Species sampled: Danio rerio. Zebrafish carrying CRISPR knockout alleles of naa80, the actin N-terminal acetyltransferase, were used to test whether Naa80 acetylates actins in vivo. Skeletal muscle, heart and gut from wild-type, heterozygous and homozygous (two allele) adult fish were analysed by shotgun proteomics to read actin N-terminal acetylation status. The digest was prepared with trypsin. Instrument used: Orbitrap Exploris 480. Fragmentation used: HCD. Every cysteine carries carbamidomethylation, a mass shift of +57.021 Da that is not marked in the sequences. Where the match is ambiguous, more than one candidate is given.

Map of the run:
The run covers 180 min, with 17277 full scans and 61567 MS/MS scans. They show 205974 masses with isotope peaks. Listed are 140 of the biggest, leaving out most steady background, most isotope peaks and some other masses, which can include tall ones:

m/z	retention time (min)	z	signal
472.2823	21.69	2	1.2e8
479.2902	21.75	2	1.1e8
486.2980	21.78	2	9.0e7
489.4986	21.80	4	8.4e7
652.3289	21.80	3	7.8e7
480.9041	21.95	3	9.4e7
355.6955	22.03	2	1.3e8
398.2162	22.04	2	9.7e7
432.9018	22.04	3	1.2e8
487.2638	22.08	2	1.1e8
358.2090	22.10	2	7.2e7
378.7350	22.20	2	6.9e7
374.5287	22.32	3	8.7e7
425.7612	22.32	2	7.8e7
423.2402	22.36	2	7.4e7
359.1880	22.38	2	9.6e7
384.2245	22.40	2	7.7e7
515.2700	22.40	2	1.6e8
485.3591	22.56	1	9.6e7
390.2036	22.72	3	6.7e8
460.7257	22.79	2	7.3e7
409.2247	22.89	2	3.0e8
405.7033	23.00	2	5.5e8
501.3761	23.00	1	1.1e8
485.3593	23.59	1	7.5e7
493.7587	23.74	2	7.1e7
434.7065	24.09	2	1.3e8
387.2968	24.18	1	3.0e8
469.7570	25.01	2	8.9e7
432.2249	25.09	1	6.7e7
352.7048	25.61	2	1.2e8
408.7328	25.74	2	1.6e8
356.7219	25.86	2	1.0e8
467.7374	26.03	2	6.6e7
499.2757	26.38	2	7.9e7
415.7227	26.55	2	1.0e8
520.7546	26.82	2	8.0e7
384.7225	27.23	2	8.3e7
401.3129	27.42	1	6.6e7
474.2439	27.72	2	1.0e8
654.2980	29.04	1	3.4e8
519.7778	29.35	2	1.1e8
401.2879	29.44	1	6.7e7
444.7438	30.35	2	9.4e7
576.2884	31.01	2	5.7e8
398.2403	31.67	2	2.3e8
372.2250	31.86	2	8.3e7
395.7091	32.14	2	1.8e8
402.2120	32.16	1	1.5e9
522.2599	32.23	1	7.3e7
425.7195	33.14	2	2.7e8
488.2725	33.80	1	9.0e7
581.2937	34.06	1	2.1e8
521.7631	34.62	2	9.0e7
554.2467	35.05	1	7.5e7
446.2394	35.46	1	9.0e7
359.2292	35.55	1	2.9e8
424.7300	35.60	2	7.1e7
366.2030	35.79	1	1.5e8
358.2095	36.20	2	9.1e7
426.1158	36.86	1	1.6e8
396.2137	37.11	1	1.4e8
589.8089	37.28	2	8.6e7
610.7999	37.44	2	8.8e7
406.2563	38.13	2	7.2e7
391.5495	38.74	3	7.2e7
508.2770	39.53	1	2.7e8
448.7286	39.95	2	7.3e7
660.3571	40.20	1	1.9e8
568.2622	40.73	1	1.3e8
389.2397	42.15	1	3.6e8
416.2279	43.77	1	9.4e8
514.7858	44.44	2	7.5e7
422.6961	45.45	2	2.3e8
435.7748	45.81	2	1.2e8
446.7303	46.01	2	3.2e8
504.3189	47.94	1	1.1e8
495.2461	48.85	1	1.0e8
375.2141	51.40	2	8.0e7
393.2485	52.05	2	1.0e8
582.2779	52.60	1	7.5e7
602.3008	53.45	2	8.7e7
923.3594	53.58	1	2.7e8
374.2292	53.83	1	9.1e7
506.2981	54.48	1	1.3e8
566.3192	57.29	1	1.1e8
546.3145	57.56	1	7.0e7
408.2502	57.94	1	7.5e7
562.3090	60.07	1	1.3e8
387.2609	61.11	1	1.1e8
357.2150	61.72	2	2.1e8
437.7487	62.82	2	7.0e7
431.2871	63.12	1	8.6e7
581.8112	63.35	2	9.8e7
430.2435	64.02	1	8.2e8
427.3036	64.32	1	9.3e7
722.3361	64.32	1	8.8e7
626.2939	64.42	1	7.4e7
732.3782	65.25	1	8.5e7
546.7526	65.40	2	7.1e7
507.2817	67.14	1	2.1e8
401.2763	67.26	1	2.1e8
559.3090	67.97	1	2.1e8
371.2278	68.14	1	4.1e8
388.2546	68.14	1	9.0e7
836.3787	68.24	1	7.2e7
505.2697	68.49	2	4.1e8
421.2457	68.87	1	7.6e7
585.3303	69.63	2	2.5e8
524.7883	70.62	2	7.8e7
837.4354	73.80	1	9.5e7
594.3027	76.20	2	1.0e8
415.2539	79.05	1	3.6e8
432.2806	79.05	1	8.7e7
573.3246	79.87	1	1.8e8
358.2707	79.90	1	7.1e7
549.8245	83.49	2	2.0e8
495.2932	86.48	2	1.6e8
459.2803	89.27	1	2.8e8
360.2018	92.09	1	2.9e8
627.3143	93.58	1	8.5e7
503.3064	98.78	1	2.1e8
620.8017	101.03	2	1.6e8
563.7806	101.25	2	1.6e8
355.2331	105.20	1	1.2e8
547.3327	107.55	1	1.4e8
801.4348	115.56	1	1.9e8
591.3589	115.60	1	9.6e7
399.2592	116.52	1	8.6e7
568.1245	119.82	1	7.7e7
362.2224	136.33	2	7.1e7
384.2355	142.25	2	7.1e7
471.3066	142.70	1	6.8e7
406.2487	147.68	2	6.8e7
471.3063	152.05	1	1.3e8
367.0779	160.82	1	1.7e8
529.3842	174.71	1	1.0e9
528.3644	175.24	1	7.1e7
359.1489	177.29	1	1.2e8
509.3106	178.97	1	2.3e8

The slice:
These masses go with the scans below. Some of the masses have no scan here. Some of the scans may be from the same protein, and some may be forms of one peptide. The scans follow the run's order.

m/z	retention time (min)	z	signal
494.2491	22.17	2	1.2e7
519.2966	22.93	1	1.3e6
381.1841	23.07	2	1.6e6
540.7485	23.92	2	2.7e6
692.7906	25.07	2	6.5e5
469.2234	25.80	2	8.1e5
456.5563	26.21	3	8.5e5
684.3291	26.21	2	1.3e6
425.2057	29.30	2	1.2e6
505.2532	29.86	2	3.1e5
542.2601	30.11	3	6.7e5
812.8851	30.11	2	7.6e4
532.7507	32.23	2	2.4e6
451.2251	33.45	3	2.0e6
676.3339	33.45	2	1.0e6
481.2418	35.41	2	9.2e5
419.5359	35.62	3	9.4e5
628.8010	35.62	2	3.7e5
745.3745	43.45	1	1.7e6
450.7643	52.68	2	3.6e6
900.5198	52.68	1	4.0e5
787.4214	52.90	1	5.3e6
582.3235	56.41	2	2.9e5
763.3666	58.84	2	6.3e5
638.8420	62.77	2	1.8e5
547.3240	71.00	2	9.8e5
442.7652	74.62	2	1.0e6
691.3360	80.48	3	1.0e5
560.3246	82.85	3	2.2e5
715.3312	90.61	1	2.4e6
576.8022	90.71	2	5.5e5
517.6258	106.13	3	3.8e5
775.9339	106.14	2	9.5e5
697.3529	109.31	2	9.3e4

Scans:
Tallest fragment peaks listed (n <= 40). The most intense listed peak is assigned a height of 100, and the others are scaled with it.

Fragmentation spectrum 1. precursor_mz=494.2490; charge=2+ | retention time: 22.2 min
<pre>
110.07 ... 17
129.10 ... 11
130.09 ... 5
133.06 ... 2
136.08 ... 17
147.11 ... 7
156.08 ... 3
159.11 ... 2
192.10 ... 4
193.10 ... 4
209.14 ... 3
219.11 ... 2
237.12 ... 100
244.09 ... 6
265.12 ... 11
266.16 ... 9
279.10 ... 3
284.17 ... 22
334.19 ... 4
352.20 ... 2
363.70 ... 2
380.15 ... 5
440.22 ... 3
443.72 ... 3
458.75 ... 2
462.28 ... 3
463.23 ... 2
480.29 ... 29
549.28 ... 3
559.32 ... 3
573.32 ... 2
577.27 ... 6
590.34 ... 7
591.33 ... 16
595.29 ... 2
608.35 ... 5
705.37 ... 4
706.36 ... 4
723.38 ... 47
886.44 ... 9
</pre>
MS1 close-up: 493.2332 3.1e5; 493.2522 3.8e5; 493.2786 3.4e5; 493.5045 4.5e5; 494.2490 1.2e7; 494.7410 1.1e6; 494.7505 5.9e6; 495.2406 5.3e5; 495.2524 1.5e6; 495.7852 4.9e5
Assignments: {"imm. H": 110.07, "y1-H2O": 129.10, "y1-NH3": 130.09, "imm. Y": 136.08, "y1": 147.11, "a2": 237.12, "internal DQ": 244.09, "b2": 265.12, "y2-H2O": 266.16, "internal YD": 279.10, "y2": 284.17, "internal PVH": 334.19, "b3": 380.15, "internal DQPV": 440.22, "y7++": 443.72, "y4": 480.29, "y5-NH3": 591.33, "y5": 608.35, "y6-H2O": 705.37, "y6": 723.38, "y7": 886.44}
Match: TYDQPVHK (0.99)
Source protein: Proteasome subunit beta (psmb10, F1QR78)

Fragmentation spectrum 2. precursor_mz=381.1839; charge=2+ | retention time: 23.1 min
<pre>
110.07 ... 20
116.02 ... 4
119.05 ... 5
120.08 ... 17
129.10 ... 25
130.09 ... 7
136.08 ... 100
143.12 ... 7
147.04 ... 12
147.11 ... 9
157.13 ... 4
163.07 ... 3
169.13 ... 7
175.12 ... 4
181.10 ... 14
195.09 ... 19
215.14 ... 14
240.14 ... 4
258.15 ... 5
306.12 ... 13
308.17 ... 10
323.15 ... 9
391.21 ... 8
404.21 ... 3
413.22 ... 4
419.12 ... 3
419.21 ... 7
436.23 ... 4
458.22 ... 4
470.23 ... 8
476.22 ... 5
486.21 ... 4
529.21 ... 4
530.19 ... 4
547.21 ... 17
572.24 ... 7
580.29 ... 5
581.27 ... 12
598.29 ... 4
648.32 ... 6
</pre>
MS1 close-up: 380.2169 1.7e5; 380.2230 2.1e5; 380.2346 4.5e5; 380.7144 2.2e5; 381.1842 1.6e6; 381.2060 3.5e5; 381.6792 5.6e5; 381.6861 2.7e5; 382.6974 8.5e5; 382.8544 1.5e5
Assignments: {"imm. H": 110.07, "imm. Y": 136.08, "y2": 163.07, "y3-H2O": 258.15, "internal GHI": 308.17, "internal QGH": 323.15, "y4": 413.22, "internal QGHI": 436.23, "a4": 458.22, "y5": 470.23, "b4": 486.21, "y6-H2O": 580.29, "y6-NH3": 581.27, "y6": 598.29}
Match: YQGHIGS (0.90)
Source protein: Proteasome subunit beta (psmb10, F1QR78)

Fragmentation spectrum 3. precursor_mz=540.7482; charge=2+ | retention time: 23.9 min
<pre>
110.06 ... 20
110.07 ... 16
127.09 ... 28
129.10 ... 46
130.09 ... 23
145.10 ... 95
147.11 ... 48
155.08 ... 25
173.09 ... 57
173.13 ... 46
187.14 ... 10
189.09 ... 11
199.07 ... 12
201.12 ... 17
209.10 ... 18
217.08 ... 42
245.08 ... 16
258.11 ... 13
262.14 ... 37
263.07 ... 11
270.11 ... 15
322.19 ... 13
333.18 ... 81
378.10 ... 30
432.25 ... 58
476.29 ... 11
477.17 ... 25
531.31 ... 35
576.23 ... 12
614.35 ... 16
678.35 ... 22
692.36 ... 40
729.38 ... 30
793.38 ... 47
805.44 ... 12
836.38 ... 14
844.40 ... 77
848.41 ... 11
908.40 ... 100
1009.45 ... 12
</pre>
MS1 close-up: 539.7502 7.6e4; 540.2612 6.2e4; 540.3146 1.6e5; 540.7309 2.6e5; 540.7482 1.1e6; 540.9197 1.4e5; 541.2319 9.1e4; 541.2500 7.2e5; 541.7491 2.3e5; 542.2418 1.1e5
Assignments: {"y1-H2O": 129.10, "y1-NH3": 130.09, "a2": 145.10, "y1": 147.11, "b2-H2O": 155.08, "b2": 173.09, "internal TD-CO": 189.09, "internal TD-H2O": 199.07, "internal TD": 217.08, "y2": 262.14, "internal DM[Oxidation]": 263.07, "b3-H2O": 270.11, "y3": 333.18, "internal DDM[Oxidation]": 378.10, "y4": 432.25, "internal DDM[Oxidation]V": 477.17, "y5": 531.31, "y6-CH4SO": 614.35, "y6": 678.35, "y7-CH4SO": 729.38, "y7": 793.38, "y8-CH4SO": 844.40, "y8": 908.40, "y9": 1009.45}
Match: ATDDM[Oxidation]VVADK (0.99)
Source protein: Proteasome subunit beta (psmb10, F1QR78)

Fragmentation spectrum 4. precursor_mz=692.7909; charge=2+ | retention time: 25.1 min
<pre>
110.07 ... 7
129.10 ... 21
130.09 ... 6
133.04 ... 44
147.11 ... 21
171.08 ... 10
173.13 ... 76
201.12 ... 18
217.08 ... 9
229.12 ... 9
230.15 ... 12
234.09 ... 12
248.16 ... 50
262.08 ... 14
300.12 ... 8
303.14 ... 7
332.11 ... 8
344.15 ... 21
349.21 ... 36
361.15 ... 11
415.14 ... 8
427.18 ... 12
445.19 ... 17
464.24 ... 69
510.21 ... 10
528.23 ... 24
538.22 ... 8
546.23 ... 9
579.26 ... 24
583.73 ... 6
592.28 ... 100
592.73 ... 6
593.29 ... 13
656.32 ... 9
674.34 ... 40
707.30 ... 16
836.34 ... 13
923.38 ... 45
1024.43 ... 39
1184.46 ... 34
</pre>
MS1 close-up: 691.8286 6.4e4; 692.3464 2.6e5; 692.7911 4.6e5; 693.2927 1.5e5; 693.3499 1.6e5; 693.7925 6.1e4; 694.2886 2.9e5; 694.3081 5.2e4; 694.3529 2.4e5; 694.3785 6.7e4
Assignments: {"y1-H2O": 129.10, "y1-NH3": 130.09, "imm. C(cam)": 133.04, "y1": 147.11, "a2": 173.13, "b2": 201.12, "internal SE": 217.08, "y2-H2O": 230.15, "internal CT-CO": 234.09, "y2": 248.16, "internal CT": 262.08, "internal DPS": 300.12, "b3": 361.15, "y10-H2O++": 583.73, "y5": 592.28, "y10++": 592.73, "y6": 707.30, "y7": 836.34, "y8": 923.38, "y9": 1024.43, "y10": 1184.46}
Match: SICTSEDPSCTK (0.99)
Source protein: Aminopeptidase (npepps, A0A8M1NSE3)

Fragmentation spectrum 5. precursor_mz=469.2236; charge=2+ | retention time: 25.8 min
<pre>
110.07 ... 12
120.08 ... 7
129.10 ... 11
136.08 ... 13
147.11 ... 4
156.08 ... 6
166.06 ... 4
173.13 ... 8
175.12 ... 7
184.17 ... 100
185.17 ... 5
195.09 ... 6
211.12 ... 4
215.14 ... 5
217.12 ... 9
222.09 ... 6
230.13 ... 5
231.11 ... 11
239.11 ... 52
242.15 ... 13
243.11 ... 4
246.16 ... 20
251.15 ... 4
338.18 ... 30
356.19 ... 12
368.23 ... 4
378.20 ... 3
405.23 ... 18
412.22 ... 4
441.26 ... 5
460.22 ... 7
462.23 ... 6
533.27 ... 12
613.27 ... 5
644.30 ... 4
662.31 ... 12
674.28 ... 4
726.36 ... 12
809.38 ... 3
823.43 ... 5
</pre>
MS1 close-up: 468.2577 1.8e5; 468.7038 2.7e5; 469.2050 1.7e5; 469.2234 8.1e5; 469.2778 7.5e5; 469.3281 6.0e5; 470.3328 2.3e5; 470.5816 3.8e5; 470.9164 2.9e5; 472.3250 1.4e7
Assignments: {"imm. F": 120.08, "y1": 175.12, "y2": 246.16, "parent-H2O++": 460.22, "y4": 462.23, "y5": 533.27, "y6-H2O": 644.30, "y6": 662.31, "b6-H2O": 674.28, "y7": 809.38}
Match: QFEATDAR (0.99)
Source protein: Aminopeptidase (npepps, A0A8M1NSE3)

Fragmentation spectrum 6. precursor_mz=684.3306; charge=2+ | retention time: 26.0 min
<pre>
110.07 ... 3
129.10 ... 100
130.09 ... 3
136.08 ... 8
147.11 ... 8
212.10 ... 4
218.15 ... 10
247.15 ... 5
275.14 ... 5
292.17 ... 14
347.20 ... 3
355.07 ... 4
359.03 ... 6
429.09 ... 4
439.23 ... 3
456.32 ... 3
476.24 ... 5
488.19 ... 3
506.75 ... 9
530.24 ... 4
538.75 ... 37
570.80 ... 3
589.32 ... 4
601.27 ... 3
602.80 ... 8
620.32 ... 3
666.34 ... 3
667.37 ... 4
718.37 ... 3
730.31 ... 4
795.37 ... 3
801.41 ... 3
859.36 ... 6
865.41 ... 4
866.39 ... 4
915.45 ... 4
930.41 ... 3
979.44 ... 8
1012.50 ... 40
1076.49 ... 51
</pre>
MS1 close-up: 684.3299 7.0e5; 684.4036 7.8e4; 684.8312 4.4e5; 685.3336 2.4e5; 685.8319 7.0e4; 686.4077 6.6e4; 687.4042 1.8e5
Assignments: {"y1-H2O": 129.10, "y1-NH3": 130.09, "imm. Y": 136.08, "y1": 147.11, "internal PN": 212.10, "y2": 218.15, "b2-NH3": 275.14, "b2": 292.17, "y3": 347.20, "y4": 476.24, "y9-CH4SO++": 506.75, "y9-NH3++": 530.24, "y9++": 538.75, "y10-CH4SO++": 570.80, "y5": 589.32, "y10++": 602.80, "y6": 718.37, "internal PNM[Oxidation]ELE": 730.31, "y7": 865.41, "y8-CH4SO": 915.45, "y8": 979.44, "y9-CH4SO": 1012.50, "y9": 1076.49}
Match: YKPNM[Oxidation]ELEEAK (0.99)
Source protein: Proteasome subunit beta (psmb10, F1QR78)

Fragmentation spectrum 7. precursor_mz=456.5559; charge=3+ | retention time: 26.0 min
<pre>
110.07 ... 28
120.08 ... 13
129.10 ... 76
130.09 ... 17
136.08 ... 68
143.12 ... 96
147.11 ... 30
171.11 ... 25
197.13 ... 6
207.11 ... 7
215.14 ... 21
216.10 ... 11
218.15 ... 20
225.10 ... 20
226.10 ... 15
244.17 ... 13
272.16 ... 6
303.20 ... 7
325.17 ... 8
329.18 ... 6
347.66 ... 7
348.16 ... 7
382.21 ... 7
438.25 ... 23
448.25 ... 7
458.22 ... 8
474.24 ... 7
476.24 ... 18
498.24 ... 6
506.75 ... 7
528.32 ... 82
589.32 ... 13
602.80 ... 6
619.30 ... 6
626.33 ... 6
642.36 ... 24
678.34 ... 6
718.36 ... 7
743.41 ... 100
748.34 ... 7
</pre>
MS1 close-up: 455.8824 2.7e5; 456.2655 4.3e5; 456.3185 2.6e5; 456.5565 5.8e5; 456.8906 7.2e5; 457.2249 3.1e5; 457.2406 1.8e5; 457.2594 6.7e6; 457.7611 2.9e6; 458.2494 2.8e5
Same neutral mass as scan 6, at another charge and at about the same time. Shared peaks include that scan's y1, y2, y4, y5, y6 and y10++.
Assignments: {"y1-H2O": 129.10, "y1-NH3": 130.09, "imm. Y": 136.08, "y1": 147.11, "y2": 218.15, "y3-H2O": 329.18, "y4-H2O": 458.22, "y4": 476.24, "y5": 589.32, "y10++": 602.80, "y6": 718.36}
Match: YKPNM[Oxidation]ELEEAK (0.99)
Source protein: Proteasome subunit beta (psmb10, F1QR78)

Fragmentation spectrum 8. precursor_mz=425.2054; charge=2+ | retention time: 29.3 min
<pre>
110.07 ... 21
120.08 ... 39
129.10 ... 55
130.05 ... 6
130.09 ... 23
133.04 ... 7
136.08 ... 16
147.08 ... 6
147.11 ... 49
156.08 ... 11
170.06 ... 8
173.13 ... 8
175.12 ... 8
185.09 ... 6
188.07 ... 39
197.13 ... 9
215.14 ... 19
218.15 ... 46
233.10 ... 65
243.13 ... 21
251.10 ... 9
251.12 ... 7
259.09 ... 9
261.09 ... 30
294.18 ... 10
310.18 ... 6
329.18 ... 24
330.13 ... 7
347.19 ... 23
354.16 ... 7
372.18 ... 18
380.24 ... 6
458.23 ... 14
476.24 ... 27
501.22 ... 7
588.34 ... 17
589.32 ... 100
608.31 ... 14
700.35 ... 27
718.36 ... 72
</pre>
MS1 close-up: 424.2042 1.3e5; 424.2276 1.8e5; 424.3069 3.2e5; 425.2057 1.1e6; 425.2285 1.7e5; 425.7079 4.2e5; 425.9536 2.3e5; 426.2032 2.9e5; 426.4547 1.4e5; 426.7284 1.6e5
Relative to scan 7, the neutral mass is about 518.25 Da lighter. Shared peaks include that scan's y1, y2, y4, y5 and y6.
Assignments: {"y1-H2O": 129.10, "y1-NH3": 130.09, "y1": 147.11, "internal EL-CO": 215.14, "y2": 218.15, "a2": 233.10, "internal EL": 243.13, "internal EE": 259.09, "b2": 261.09, "y3-H2O": 329.18, "internal EEA": 330.13, "y3": 347.19, "internal ELE-H2O": 354.16, "internal ELE": 372.18, "y4-H2O": 458.23, "y4": 476.24, "internal ELEE": 501.22, "y5": 589.32, "y6-H2O": 700.35, "y6": 718.36}
Match: MELEEAK (0.99)
Source protein: Proteasome subunit beta (psmb10, F1QR78)

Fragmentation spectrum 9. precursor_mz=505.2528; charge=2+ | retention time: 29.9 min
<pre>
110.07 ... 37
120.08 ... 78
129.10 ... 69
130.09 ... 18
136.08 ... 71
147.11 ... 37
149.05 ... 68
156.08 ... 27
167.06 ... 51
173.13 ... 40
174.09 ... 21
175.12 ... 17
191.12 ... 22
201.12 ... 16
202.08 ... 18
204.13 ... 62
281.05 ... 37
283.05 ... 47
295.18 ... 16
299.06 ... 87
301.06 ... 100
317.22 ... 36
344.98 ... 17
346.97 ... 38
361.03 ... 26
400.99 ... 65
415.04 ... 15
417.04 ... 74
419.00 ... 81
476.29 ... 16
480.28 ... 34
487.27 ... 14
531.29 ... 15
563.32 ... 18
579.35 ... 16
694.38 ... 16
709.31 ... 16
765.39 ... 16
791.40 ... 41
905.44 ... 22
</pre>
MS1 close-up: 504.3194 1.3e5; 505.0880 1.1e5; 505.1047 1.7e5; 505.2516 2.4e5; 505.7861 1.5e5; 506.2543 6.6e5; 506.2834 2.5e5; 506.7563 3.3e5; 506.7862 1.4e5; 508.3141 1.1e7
Assignments: {"y1-H2O": 129.10, "y1-NH3": 130.09, "imm. Y": 136.08, "y1": 147.11, "a2": 174.09, "b2": 202.08, "y2": 204.13, "y3": 317.22, "y4": 480.28, "y5": 579.35, "y6": 694.38}
Match: NSNDVYIGK (0.99)
Source protein: Endonuclease domain-containing 1 protein precursor (fd46g04, A0AB13AB15)

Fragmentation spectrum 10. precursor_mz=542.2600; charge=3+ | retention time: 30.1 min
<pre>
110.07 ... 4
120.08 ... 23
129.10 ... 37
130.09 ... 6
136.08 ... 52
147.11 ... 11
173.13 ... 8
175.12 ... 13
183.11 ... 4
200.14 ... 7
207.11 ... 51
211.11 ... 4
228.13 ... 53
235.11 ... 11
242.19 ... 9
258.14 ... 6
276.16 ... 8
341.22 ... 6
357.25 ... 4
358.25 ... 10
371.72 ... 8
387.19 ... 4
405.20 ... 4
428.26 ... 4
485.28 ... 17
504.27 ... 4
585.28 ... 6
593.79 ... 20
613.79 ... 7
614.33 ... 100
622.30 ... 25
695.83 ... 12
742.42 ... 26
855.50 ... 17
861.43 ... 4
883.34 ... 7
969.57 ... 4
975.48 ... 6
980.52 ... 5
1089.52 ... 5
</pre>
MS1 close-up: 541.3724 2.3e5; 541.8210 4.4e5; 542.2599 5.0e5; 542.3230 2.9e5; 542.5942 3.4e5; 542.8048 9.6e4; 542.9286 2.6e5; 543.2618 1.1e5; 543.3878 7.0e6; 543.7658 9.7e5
Assignments: {"imm. F": 120.08, "y1-H2O": 129.10, "y1-NH3": 130.09, "imm. Y": 136.08, "y1": 147.11, "a2": 207.11, "b2": 235.11, "y2-H2O": 258.14, "y2": 276.16, "y3-H2O": 387.19, "y3": 405.20, "y4": 504.27, "y10-NH3++": 585.28, "y10++": 593.79, "y11-NH3++": 613.79, "y11++": 622.30, "y12++": 695.83, "y7": 861.43, "y8": 975.48, "y9": 1089.52}
Match: AYFGPNNNDKVEEK (0.99)
Source protein: Endonuclease domain-containing 1 protein precursor (fd46g04, A0AB13AB15)

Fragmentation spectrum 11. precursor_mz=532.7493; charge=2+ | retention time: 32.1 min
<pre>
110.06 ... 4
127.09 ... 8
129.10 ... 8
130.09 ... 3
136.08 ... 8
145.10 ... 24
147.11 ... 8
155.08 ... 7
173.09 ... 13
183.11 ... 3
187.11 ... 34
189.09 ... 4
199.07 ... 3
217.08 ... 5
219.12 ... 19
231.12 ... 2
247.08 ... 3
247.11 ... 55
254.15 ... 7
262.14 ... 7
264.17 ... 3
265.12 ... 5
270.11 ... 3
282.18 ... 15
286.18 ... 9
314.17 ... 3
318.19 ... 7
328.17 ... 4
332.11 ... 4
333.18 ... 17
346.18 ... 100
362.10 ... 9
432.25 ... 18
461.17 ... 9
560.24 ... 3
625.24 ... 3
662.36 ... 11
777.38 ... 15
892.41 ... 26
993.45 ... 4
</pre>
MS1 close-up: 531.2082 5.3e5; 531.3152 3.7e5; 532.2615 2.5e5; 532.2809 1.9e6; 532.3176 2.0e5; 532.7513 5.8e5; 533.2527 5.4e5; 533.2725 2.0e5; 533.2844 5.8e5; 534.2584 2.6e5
Relative to scan 3, the neutral mass is about 16.00 Da lighter. Shared peaks include that scan's b2, y1, y2, y3 and y4. Moved by the same mass: scan 3's y6 to 662.36, y7 to 777.38, y8 to 892.41, y9 to 993.45.
Assignments: {"y1-H2O": 129.10, "y1-NH3": 130.09, "a2": 145.10, "y1": 147.11, "b2-H2O": 155.08, "b2": 173.09, "y2": 262.14, "b3-H2O": 270.11, "internal TDD": 332.11, "y3": 333.18, "internal DDM": 362.10, "y4": 432.25, "internal DDMV": 461.17, "y6": 662.36, "y7": 777.38, "y8": 892.41, "y9": 993.45}
Match: ATDDMVVADK (0.99)
Source protein: Proteasome subunit beta (psmb10, F1QR78)

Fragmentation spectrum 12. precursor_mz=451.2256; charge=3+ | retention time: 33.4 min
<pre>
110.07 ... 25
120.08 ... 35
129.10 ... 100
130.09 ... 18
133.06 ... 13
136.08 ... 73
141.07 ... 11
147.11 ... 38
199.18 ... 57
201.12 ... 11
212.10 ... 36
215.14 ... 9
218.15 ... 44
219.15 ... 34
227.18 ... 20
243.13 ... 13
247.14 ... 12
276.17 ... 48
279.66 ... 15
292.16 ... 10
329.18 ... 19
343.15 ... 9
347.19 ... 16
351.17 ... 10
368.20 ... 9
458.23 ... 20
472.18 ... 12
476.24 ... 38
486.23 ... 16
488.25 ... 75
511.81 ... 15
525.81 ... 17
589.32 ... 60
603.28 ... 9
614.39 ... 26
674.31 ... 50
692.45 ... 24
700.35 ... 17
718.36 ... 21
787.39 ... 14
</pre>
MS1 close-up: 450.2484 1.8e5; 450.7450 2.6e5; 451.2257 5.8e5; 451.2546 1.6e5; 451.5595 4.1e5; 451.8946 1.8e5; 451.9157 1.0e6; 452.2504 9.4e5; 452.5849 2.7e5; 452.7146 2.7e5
Compared with scan 7, this peptide measures about 15.99 Da lighter. Recurring here: that scan's y1, y2, y4, y5 and y6.
Assignments: {"y1-H2O": 129.10, "y1-NH3": 130.09, "imm. Y": 136.08, "y1": 147.11, "y2-NH3": 201.12, "y2": 218.15, "b2": 292.16, "y3-H2O": 329.18, "internal PNM": 343.15, "y3": 347.19, "y4-H2O": 458.23, "y4": 476.24, "b4-NH3": 486.23, "y5": 589.32, "b10++": 603.28, "y6-H2O": 700.35, "y6": 718.36}
Match: YKPNMELEEAK (0.99)
Source protein: Proteasome subunit beta (psmb10, F1QR78)

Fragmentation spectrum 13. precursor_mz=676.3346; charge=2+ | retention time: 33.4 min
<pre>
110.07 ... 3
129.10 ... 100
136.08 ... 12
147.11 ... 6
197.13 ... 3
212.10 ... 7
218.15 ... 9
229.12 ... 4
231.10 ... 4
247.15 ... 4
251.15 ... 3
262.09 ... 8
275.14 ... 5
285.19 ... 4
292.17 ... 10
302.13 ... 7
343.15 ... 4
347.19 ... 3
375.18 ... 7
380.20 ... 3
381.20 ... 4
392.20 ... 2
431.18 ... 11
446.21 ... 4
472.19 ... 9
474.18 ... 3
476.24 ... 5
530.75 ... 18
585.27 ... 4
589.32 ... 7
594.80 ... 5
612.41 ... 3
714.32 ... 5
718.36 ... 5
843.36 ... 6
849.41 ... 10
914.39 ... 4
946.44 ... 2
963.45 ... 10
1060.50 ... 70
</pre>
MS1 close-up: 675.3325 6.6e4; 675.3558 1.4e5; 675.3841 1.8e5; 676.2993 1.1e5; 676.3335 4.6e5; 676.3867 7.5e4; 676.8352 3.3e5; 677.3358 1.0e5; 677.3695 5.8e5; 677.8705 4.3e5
Same neutral mass as scan 12, at another charge and at about the same time. Recurring here: that scan's b2, y1, y2, y3, y4, y5 and y6.
Assignments: {"y1-H2O": 129.10, "imm. Y": 136.08, "y1": 147.11, "internal PN": 212.10, "y2": 218.15, "b2-NH3": 275.14, "b2": 292.17, "internal PNM": 343.15, "y3": 347.19, "internal PNME": 472.19, "y4": 476.24, "y9++": 530.75, "internal PNMEL": 585.27, "y5": 589.32, "y10++": 594.80, "internal PNMELE": 714.32, "y6": 718.36, "y7": 849.41, "y8": 963.45, "y9": 1060.50}
Match: YKPNMELEEAK (0.99)
Source protein: Proteasome subunit beta (psmb10, F1QR78)

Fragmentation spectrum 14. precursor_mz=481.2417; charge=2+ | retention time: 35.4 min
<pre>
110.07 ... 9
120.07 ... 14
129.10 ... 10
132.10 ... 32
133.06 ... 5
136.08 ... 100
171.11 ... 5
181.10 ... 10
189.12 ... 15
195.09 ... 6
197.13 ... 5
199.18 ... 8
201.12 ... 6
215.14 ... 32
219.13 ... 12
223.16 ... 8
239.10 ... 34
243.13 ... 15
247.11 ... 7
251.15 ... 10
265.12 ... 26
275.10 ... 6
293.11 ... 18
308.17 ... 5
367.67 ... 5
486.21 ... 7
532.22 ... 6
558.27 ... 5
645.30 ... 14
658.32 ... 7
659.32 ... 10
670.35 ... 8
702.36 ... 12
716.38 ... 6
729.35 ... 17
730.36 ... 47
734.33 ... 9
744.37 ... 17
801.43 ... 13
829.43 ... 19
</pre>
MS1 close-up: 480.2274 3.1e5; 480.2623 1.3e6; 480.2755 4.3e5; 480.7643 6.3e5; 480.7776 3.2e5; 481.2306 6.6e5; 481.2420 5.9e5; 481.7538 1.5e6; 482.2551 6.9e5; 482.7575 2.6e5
Assignments: {"imm. H": 110.07, "y1": 132.10, "imm. Y": 136.08, "y2-H2O": 201.12, "y2": 219.13, "b2-NH3": 275.10, "internal GHI": 308.17, "b4": 486.21, "y7": 670.35}
Match: YQGHIGSSL (0.80)
Source protein: Proteasome subunit beta (psmb10, F1QR78), if the peptide is right

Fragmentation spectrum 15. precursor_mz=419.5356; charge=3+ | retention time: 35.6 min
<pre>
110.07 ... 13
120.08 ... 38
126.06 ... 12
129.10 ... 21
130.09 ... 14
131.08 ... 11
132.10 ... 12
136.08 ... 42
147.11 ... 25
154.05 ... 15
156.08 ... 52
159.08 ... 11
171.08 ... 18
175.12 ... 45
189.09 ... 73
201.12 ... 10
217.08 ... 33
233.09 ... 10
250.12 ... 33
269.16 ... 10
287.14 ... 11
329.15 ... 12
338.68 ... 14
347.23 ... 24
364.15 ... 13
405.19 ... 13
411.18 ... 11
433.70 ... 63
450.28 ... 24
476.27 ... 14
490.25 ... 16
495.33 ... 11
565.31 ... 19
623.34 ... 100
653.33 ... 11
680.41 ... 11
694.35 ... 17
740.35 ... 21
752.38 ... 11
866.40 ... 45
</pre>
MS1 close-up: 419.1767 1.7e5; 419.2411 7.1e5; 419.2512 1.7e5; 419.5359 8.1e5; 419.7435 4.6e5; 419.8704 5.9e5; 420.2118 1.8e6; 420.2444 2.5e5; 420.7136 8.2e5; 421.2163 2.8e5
Assignments: {"imm. F": 120.08, "y1-H2O": 129.10, "y1-NH3": 130.09, "imm. Y": 136.08, "y1": 147.11, "a2": 250.12, "y5-H2O++": 338.68, "y6++": 405.19, "y7++": 433.70, "y3": 450.28, "y8++": 490.25, "y4": 565.31, "y5": 694.35, "y7": 866.40}
Match: NYIGDEDFRK (0.99)
Source protein: Aminopeptidase (npepps, A0A8M1NSE3)

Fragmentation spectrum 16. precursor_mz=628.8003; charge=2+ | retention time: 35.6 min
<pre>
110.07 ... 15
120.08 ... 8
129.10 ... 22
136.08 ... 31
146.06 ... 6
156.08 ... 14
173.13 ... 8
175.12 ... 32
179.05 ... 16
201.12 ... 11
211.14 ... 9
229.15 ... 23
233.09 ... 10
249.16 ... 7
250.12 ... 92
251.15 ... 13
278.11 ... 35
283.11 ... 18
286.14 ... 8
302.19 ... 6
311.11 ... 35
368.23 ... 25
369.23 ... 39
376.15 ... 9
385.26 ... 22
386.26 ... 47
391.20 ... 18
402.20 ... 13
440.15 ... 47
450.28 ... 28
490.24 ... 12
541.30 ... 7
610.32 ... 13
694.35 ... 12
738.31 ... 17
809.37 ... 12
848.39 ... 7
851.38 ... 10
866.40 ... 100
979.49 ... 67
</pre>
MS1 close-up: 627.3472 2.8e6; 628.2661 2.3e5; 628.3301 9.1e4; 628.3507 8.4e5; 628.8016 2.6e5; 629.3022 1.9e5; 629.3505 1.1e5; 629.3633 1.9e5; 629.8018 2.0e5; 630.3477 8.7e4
The same neutral mass as scan 15, in a different charge state and at about the same time. The peaks in common include scan 15's y3, y5, y7 and y8++.
Assignments: {"imm. F": 120.08, "y1-H2O": 129.10, "imm. Y": 136.08, "a2": 250.12, "b2": 278.11, "internal IGD": 286.14, "b3": 391.20, "y3": 450.28, "y8++": 490.24, "y5": 694.35, "y7-H2O": 848.39, "y7": 866.40, "y8": 979.49}
Match: NYIGDEDFRK (0.99)
Source protein: Aminopeptidase (npepps, A0A8M1NSE3)

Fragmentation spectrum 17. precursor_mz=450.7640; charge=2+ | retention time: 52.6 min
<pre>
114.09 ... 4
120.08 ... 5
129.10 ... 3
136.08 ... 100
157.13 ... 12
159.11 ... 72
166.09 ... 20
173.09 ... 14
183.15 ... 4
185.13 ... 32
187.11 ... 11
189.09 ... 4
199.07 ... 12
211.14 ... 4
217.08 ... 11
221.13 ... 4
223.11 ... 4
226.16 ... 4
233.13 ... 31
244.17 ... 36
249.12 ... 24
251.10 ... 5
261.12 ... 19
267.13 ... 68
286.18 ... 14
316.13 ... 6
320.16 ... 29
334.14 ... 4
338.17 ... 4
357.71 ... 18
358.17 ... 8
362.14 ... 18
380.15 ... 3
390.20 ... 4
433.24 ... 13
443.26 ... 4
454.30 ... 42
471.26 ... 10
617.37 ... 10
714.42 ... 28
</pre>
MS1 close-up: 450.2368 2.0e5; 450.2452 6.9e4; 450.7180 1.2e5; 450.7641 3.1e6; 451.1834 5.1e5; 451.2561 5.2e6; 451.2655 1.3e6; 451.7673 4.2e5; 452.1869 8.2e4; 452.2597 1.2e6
Assignments: {"y1-H2O": 129.10, "imm. Y": 136.08, "a2": 159.11, "internal PL-CO": 183.15, "b2": 187.11, "internal PL": 211.14, "y2-H2O": 226.16, "internal PY-CO": 233.13, "y2": 244.17, "internal PY": 261.12, "y6++": 357.71, "y4": 454.30, "internal PYPL": 471.26, "y5": 617.37, "y6": 714.42}
Match: SVPYPLPK (0.98)
Source protein: Aminopeptidase (npepps, A0A8M1NSE3)

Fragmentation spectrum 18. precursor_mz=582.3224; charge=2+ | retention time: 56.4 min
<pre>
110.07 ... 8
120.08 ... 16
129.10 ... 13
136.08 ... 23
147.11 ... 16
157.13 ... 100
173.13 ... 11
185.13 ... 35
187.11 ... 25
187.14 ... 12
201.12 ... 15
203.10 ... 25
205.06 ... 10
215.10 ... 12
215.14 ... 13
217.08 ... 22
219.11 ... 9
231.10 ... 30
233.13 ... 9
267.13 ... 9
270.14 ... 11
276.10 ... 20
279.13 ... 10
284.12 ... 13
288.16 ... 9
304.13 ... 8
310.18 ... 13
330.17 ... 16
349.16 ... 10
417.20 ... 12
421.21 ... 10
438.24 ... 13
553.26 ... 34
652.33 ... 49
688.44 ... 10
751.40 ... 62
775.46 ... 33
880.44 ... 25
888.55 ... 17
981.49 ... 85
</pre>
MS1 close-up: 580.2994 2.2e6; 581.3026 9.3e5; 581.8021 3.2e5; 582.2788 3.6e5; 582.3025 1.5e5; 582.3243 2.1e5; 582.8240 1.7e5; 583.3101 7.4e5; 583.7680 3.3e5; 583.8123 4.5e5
Assignments: {"y1-H2O": 129.10, "y1": 147.11, "b3": 276.10, "y7": 775.46, "y8": 888.55}
Match: AGM[Oxidation]ISTVEVLK (0.60)
Source protein: Aminopeptidase (npepps, A0A8M1NSE3), if the peptide is right
Apparently also in the isolation window: AITEVVDQYK (2+, m/z 583.31): b2 185.13, y2 310.18, y3 438.24, y4 553.26, y5 652.33, y6 751.40, y7 880.44, y8 981.49

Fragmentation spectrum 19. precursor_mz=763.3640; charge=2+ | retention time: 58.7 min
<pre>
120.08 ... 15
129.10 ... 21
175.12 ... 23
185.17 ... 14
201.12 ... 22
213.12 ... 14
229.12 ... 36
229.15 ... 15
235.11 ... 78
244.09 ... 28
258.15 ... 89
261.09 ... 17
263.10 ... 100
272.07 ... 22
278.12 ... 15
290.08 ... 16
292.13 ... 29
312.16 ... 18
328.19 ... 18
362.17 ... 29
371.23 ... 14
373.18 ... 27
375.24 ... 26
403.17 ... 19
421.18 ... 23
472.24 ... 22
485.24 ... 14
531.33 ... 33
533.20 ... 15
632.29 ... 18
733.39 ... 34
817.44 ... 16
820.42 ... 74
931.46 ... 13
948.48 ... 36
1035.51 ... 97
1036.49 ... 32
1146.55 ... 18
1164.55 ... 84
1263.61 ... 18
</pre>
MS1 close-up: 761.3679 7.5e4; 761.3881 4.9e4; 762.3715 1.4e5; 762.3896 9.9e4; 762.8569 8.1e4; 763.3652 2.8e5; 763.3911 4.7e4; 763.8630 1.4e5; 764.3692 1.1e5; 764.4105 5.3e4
Assignments: {"imm. F": 120.08, "y1": 175.12, "internal VT": 201.12, "internal VE": 229.12, "a2": 235.11, "internal GVT": 258.15, "b2": 263.10, "b3": 362.17, "internal DGVT": 373.18, "y3": 375.24, "y5": 531.33, "y7": 733.39, "y8": 820.42, "y9-NH3": 931.46, "y9": 948.48, "y10": 1035.51, "y11-H2O": 1146.55, "y11": 1164.55, "y12": 1263.61}
Match: DFVESQSSDGVTVR (0.99)
Source protein: Aminopeptidase (npepps, A0A8M1NSE3)

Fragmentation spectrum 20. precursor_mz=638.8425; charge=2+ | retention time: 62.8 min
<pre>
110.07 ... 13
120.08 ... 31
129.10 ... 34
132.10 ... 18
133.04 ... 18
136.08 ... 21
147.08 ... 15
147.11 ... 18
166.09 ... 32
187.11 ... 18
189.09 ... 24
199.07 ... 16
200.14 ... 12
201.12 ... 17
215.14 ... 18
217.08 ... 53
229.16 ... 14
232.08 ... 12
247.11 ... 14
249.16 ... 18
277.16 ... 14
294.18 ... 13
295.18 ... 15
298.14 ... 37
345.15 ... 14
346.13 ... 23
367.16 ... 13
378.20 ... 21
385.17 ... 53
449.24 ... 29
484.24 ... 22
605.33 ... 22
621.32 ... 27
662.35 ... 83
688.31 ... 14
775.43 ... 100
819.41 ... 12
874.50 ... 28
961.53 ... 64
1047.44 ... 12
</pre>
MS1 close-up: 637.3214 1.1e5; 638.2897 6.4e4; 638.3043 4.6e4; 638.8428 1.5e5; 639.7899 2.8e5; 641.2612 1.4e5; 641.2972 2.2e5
Assignments: {"y1-H2O": 129.10, "y1": 147.11, "internal VS": 187.11, "a2": 189.09, "b2-H2O": 199.07, "internal TV": 201.12, "b2": 217.08, "b3-H2O": 298.14, "y4": 378.20, "b4-H2O": 385.17, "y5": 449.24, "b5-H2O": 484.24, "y7": 605.33, "y8": 662.35, "y9": 775.43, "y10": 874.50, "y11": 961.53}
Match: DTVSVIGGVAGSSK (0.99)
Source protein: Aminopeptidase (npepps, A0A8M1NSE3)

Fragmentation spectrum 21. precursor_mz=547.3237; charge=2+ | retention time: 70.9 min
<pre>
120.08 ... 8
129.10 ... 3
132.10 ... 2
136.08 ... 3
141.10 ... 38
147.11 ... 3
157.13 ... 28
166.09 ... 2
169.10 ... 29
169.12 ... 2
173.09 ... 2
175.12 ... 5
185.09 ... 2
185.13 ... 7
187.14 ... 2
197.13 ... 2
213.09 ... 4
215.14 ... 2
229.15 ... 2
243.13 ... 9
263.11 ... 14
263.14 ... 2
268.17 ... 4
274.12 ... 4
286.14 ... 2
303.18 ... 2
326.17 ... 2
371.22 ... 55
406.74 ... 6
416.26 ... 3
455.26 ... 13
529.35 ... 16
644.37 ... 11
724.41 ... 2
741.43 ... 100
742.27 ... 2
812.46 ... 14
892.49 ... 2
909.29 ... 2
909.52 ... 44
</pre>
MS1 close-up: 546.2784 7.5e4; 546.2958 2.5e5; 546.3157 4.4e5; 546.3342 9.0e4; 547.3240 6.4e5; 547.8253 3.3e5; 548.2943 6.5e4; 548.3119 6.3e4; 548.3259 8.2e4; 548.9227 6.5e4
Assignments: {"internal PA-CO": 141.10, "a2": 157.13, "internal PA": 169.10, "y1": 175.12, "internal PD-CO": 185.09, "b2": 185.13, "internal PD": 213.09, "y2": 303.18, "internal PDL": 326.17, "y6++": 371.22, "y7++": 406.74, "y3": 416.26, "y8++": 455.26, "y4": 529.35, "y5": 644.37, "y6-NH3": 724.41, "y6": 741.43, "y7": 812.46, "y8-NH3": 892.49, "y8": 909.52}
Match: AIPAPDLIQR (0.99)
Source protein: Aminopeptidase (npepps, A0A8M1NSE3)

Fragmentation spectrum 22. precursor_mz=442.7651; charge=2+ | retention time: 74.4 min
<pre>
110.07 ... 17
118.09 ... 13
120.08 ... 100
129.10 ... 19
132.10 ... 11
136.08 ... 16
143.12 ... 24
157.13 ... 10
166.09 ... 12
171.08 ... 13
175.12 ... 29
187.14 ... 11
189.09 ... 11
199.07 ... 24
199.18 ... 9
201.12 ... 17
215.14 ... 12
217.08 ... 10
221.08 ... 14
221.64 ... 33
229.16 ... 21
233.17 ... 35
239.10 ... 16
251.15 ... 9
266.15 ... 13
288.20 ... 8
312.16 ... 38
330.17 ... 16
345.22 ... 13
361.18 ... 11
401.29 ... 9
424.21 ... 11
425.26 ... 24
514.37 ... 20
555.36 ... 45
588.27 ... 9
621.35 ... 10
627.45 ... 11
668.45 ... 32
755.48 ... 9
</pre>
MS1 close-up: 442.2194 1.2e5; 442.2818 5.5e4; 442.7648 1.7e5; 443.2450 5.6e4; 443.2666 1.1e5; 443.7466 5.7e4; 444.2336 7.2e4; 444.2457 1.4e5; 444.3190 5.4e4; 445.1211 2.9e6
Assignments: {"y1": 175.12, "a2": 189.09, "b2-H2O": 199.07, "b2": 217.08, "y4++": 221.64, "y2": 288.20, "b3-H2O": 312.16, "b3": 330.17, "y3": 345.22, "y5": 555.36, "y6": 668.45, "y7": 755.48}
Match: ESLLPGIR (0.99)
Source protein: Aminopeptidase (npepps, A0A8M1NSE3)

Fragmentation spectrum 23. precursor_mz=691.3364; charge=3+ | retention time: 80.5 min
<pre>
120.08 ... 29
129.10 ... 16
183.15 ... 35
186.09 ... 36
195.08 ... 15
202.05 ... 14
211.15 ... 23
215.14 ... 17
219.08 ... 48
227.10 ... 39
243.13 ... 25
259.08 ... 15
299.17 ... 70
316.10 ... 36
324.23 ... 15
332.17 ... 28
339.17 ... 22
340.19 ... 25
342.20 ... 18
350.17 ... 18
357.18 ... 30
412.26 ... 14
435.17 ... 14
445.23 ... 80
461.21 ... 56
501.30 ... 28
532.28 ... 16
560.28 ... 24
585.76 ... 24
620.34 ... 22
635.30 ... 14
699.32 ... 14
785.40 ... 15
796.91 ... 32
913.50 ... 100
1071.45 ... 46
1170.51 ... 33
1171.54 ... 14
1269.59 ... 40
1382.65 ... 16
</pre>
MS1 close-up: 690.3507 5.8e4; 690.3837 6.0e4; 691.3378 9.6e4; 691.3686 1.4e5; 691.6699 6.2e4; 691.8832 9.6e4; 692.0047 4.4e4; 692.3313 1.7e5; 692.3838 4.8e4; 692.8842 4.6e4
Assignments: {"imm. F": 120.08, "b2-NH3": 259.08, "b3-NH3": 316.10, "internal PII": 324.23, "y10++": 585.76, "y11++": 635.30, "y6": 699.32, "b7-H2O": 785.40, "y14++": 796.91, "y9": 1071.45, "y10": 1170.51, "y11": 1269.59, "y12": 1382.65}
Match: QM[Oxidation]GFPIIVVDQEQHGSDR (0.90)
Source protein: Aminopeptidase (npepps, A0A8M1NSE3)

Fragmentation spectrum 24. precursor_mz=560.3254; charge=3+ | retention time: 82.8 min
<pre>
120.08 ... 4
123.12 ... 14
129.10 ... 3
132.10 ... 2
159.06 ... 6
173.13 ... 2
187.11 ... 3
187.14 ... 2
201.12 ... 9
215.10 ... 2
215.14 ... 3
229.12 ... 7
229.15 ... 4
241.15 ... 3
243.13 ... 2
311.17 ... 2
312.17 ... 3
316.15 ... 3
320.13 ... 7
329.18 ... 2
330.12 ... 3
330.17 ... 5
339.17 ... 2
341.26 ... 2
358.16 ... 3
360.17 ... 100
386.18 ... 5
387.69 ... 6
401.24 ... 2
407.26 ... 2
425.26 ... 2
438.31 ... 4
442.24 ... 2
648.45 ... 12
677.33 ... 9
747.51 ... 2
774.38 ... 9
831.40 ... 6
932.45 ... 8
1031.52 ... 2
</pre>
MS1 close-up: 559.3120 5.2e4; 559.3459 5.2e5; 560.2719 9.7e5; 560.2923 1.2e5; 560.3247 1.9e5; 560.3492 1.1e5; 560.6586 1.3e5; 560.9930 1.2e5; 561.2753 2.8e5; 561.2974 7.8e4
Assignments: {"imm. F": 120.08, "y5++": 339.17, "b3": 341.26, "y6++": 387.69, "internal IVPP": 407.26, "b4": 438.31, "b6": 648.45, "y5": 677.33, "b7": 747.51, "y6": 774.38, "y7": 831.40, "y8": 932.45, "y9": 1031.52}
Match: KIVPPIVTGPPEFER (0.99)
Source protein: Microsomal glutathione S-transferase 2 isoform X1 (mgst2, A0AB32T5L6)

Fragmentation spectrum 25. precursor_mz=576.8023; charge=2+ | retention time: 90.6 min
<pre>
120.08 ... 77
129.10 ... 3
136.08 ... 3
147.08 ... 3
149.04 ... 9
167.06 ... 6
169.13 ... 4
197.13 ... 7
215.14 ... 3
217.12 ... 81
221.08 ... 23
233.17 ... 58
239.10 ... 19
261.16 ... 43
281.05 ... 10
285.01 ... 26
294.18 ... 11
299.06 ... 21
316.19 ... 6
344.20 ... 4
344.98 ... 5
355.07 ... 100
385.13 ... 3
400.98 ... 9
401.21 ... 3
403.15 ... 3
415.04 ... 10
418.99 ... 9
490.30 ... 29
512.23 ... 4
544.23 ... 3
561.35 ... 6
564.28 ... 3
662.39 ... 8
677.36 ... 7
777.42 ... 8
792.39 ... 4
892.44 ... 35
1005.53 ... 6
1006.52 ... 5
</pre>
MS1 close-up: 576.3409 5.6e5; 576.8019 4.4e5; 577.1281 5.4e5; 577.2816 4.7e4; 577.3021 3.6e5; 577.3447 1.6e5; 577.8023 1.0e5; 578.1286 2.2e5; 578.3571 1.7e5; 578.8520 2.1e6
Assignments: {"imm. F": 120.08, "y1-H2O": 129.10, "internal PV-CO": 169.13, "internal PV": 197.13, "a2": 233.17, "b2": 261.16, "y2": 294.18, "internal PVF": 344.20, "internal DDTA": 403.15, "y4": 490.30, "y5": 561.35, "y6": 662.39, "y7": 777.42, "y8": 892.44, "y9": 1005.53}
Match: FLDDTAPVFK (0.99)
Source protein: Endonuclease domain-containing 1 protein precursor (fd46g04, A0AB13AB15)

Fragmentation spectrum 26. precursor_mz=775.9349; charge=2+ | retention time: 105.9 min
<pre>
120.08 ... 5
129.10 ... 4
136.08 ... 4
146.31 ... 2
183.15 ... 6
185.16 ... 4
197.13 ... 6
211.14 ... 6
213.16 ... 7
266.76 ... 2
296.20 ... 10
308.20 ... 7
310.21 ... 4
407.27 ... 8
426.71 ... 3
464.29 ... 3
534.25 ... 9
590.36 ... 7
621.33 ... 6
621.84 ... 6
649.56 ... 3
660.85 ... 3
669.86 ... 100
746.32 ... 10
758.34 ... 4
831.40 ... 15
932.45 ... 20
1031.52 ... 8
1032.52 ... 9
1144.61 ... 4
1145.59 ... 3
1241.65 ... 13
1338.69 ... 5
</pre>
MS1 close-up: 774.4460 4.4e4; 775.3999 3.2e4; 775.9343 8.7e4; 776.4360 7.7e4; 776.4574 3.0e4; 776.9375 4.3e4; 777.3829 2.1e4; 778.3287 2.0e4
Against scan 24, this peptide measures about 128.10 Da lighter. Recurring here: that scan's y7, y8 and y9. Moved by the same mass: scan 24's b3 to 213.16 (b2 here), b4 to 310.21 (b3 here).
Assignments: {"imm. F": 120.08, "internal PI-CO": 183.15, "a2": 185.16, "internal VP": 197.13, "internal PI": 211.14, "b2": 213.16, "internal PPI": 308.20, "b3": 310.21, "b4": 407.27, "y11++": 621.33, "y12-H2O++": 660.85, "y12++": 669.86, "y7": 831.40, "y8": 932.45, "y9": 1031.52, "y9 isotope": 1032.52, "y10": 1144.61, "y11": 1241.65, "y12": 1338.69}
Match: IVPPIVTGPPEFER (0.90)
Source protein: Microsomal glutathione S-transferase 2 isoform X1 (mgst2, A0AB32T5L6)

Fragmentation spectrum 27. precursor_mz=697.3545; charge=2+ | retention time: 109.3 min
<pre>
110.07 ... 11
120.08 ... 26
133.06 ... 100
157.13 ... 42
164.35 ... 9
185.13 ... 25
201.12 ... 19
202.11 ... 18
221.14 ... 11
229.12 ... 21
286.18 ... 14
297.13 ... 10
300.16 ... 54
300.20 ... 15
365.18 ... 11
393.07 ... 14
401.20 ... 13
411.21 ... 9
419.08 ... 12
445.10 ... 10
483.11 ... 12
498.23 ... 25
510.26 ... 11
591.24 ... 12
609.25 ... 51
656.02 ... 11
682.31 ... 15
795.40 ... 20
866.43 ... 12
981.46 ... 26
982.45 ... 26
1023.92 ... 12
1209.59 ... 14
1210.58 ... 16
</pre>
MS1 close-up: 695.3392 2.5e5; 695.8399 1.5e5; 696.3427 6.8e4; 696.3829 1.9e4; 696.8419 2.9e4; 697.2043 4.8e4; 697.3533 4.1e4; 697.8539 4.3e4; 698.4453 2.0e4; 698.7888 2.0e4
Assignments: {"imm. H": 110.07, "a2": 157.13, "b2": 185.13, "b3": 300.16, "b5-H2O": 510.26, "y6": 682.31, "y7": 795.40, "y8": 866.43, "y9": 981.46, "y11": 1209.59, "y11 isotope": 1210.58}
Match: ALDLDALDNSHPI (0.99)
Source protein: Aminopeptidase (npepps, A0A8M1NSE3)

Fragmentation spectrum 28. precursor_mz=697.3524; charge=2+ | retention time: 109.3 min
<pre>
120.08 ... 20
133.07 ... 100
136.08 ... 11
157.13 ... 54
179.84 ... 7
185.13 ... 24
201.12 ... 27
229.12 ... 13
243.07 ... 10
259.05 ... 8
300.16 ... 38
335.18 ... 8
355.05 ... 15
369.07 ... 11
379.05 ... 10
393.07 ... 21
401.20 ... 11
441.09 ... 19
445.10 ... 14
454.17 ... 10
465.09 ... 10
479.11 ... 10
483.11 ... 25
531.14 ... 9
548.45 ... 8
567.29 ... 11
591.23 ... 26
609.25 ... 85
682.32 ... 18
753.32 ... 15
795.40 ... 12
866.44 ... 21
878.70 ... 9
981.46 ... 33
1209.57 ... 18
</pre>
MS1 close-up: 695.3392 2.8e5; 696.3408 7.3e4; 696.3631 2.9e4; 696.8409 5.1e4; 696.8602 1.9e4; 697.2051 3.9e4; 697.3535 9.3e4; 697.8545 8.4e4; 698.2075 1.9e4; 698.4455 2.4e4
The same precursor as scan 27 and at about the same time. The peaks in common include scan 27's b2, b3, y6, y7, y8, y9 and y11.
Assignments: {"a2": 157.13, "b2": 185.13, "b3": 300.16, "internal DNSH": 454.17, "y5": 567.29, "y6": 682.32, "y7": 795.40, "y8": 866.44, "y9": 981.46, "y11": 1209.57}
Match: ALDLDALDNSHPI (0.99)
Source protein: Aminopeptidase (npepps, A0A8M1NSE3)

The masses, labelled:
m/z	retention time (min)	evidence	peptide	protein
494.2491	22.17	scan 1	TYDQPVHK	psmb10
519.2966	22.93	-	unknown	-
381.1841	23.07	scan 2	YQGHIGS	psmb10
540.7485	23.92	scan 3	ATDDM[Oxidation]VVADK	psmb10
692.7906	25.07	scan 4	SICTSEDPSCTK	npepps
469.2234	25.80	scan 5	QFEATDAR	npepps
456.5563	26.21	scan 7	YKPNM[Oxidation]ELEEAK	psmb10
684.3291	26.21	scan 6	YKPNM[Oxidation]ELEEAK	psmb10
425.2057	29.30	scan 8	MELEEAK	psmb10
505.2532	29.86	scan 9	NSNDVYIGK	fd46g04
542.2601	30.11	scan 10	AYFGPNNNDKVEEK	fd46g04
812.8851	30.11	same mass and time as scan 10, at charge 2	AYFGPNNNDKVEEK	fd46g04
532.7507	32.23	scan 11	ATDDMVVADK	psmb10
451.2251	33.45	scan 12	YKPNMELEEAK	psmb10
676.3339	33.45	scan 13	YKPNMELEEAK	psmb10
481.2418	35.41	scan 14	YQGHIGSSL (uncertain)	psmb10, if the peptide is right
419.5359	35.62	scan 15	NYIGDEDFRK	npepps
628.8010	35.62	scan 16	NYIGDEDFRK	npepps
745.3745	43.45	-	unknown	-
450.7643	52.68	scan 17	SVPYPLPK	npepps
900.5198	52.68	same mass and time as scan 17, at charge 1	SVPYPLPK	npepps
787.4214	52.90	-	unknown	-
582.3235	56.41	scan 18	AGM[Oxidation]ISTVEVLK (uncertain)	npepps, if the peptide is right
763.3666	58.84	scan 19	DFVESQSSDGVTVR	npepps
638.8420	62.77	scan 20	DTVSVIGGVAGSSK	npepps
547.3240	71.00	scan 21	AIPAPDLIQR	npepps
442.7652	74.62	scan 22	ESLLPGIR	npepps
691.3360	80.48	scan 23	QM[Oxidation]GFPIIVVDQEQHGSDR	npepps
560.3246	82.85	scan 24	KIVPPIVTGPPEFER	mgst2
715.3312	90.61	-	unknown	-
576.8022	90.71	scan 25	FLDDTAPVFK	fd46g04
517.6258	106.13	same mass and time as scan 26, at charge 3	IVPPIVTGPPEFER	mgst2
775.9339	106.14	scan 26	IVPPIVTGPPEFER	mgst2
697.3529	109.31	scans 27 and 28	ALDLDALDNSHPI	npepps

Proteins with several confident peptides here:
- Scans 1, 2, 3, 6, 7, 8, 11, 12 and 13: 5 peptides of Proteasome subunit beta (psmb10, F1QR78). These scans cover residues 62-71, 132-138, 184-194 and 230-237 of its 276 residues. Scan 14 may belong here too.
- Scans 4, 5, 15, 16, 17, 19, 20, 21, 22, 23, 27 and 28: 10 peptides of Aminopeptidase (npepps, A0A8M1NSE3). These scans cover residues 133-140, 209-222, 252-259, 362-374, 405-414, 455-472, 500-511, 554-561, 740-749 and 763-776 of its 872 residues. Scan 18 may belong here too.
- Scans 9, 10 and 25: 3 peptides of Endonuclease domain-containing 1 protein precursor (fd46g04, A0AB13AB15). These scans cover residues 28-37 and 215-237 of its 272 residues.
- Scans 24 and 26: 2 peptides of Microsomal glutathione S-transferase 2 isoform X1 (mgst2, A0AB32T5L6). These scans cover residues 35-49 of its 136 residues.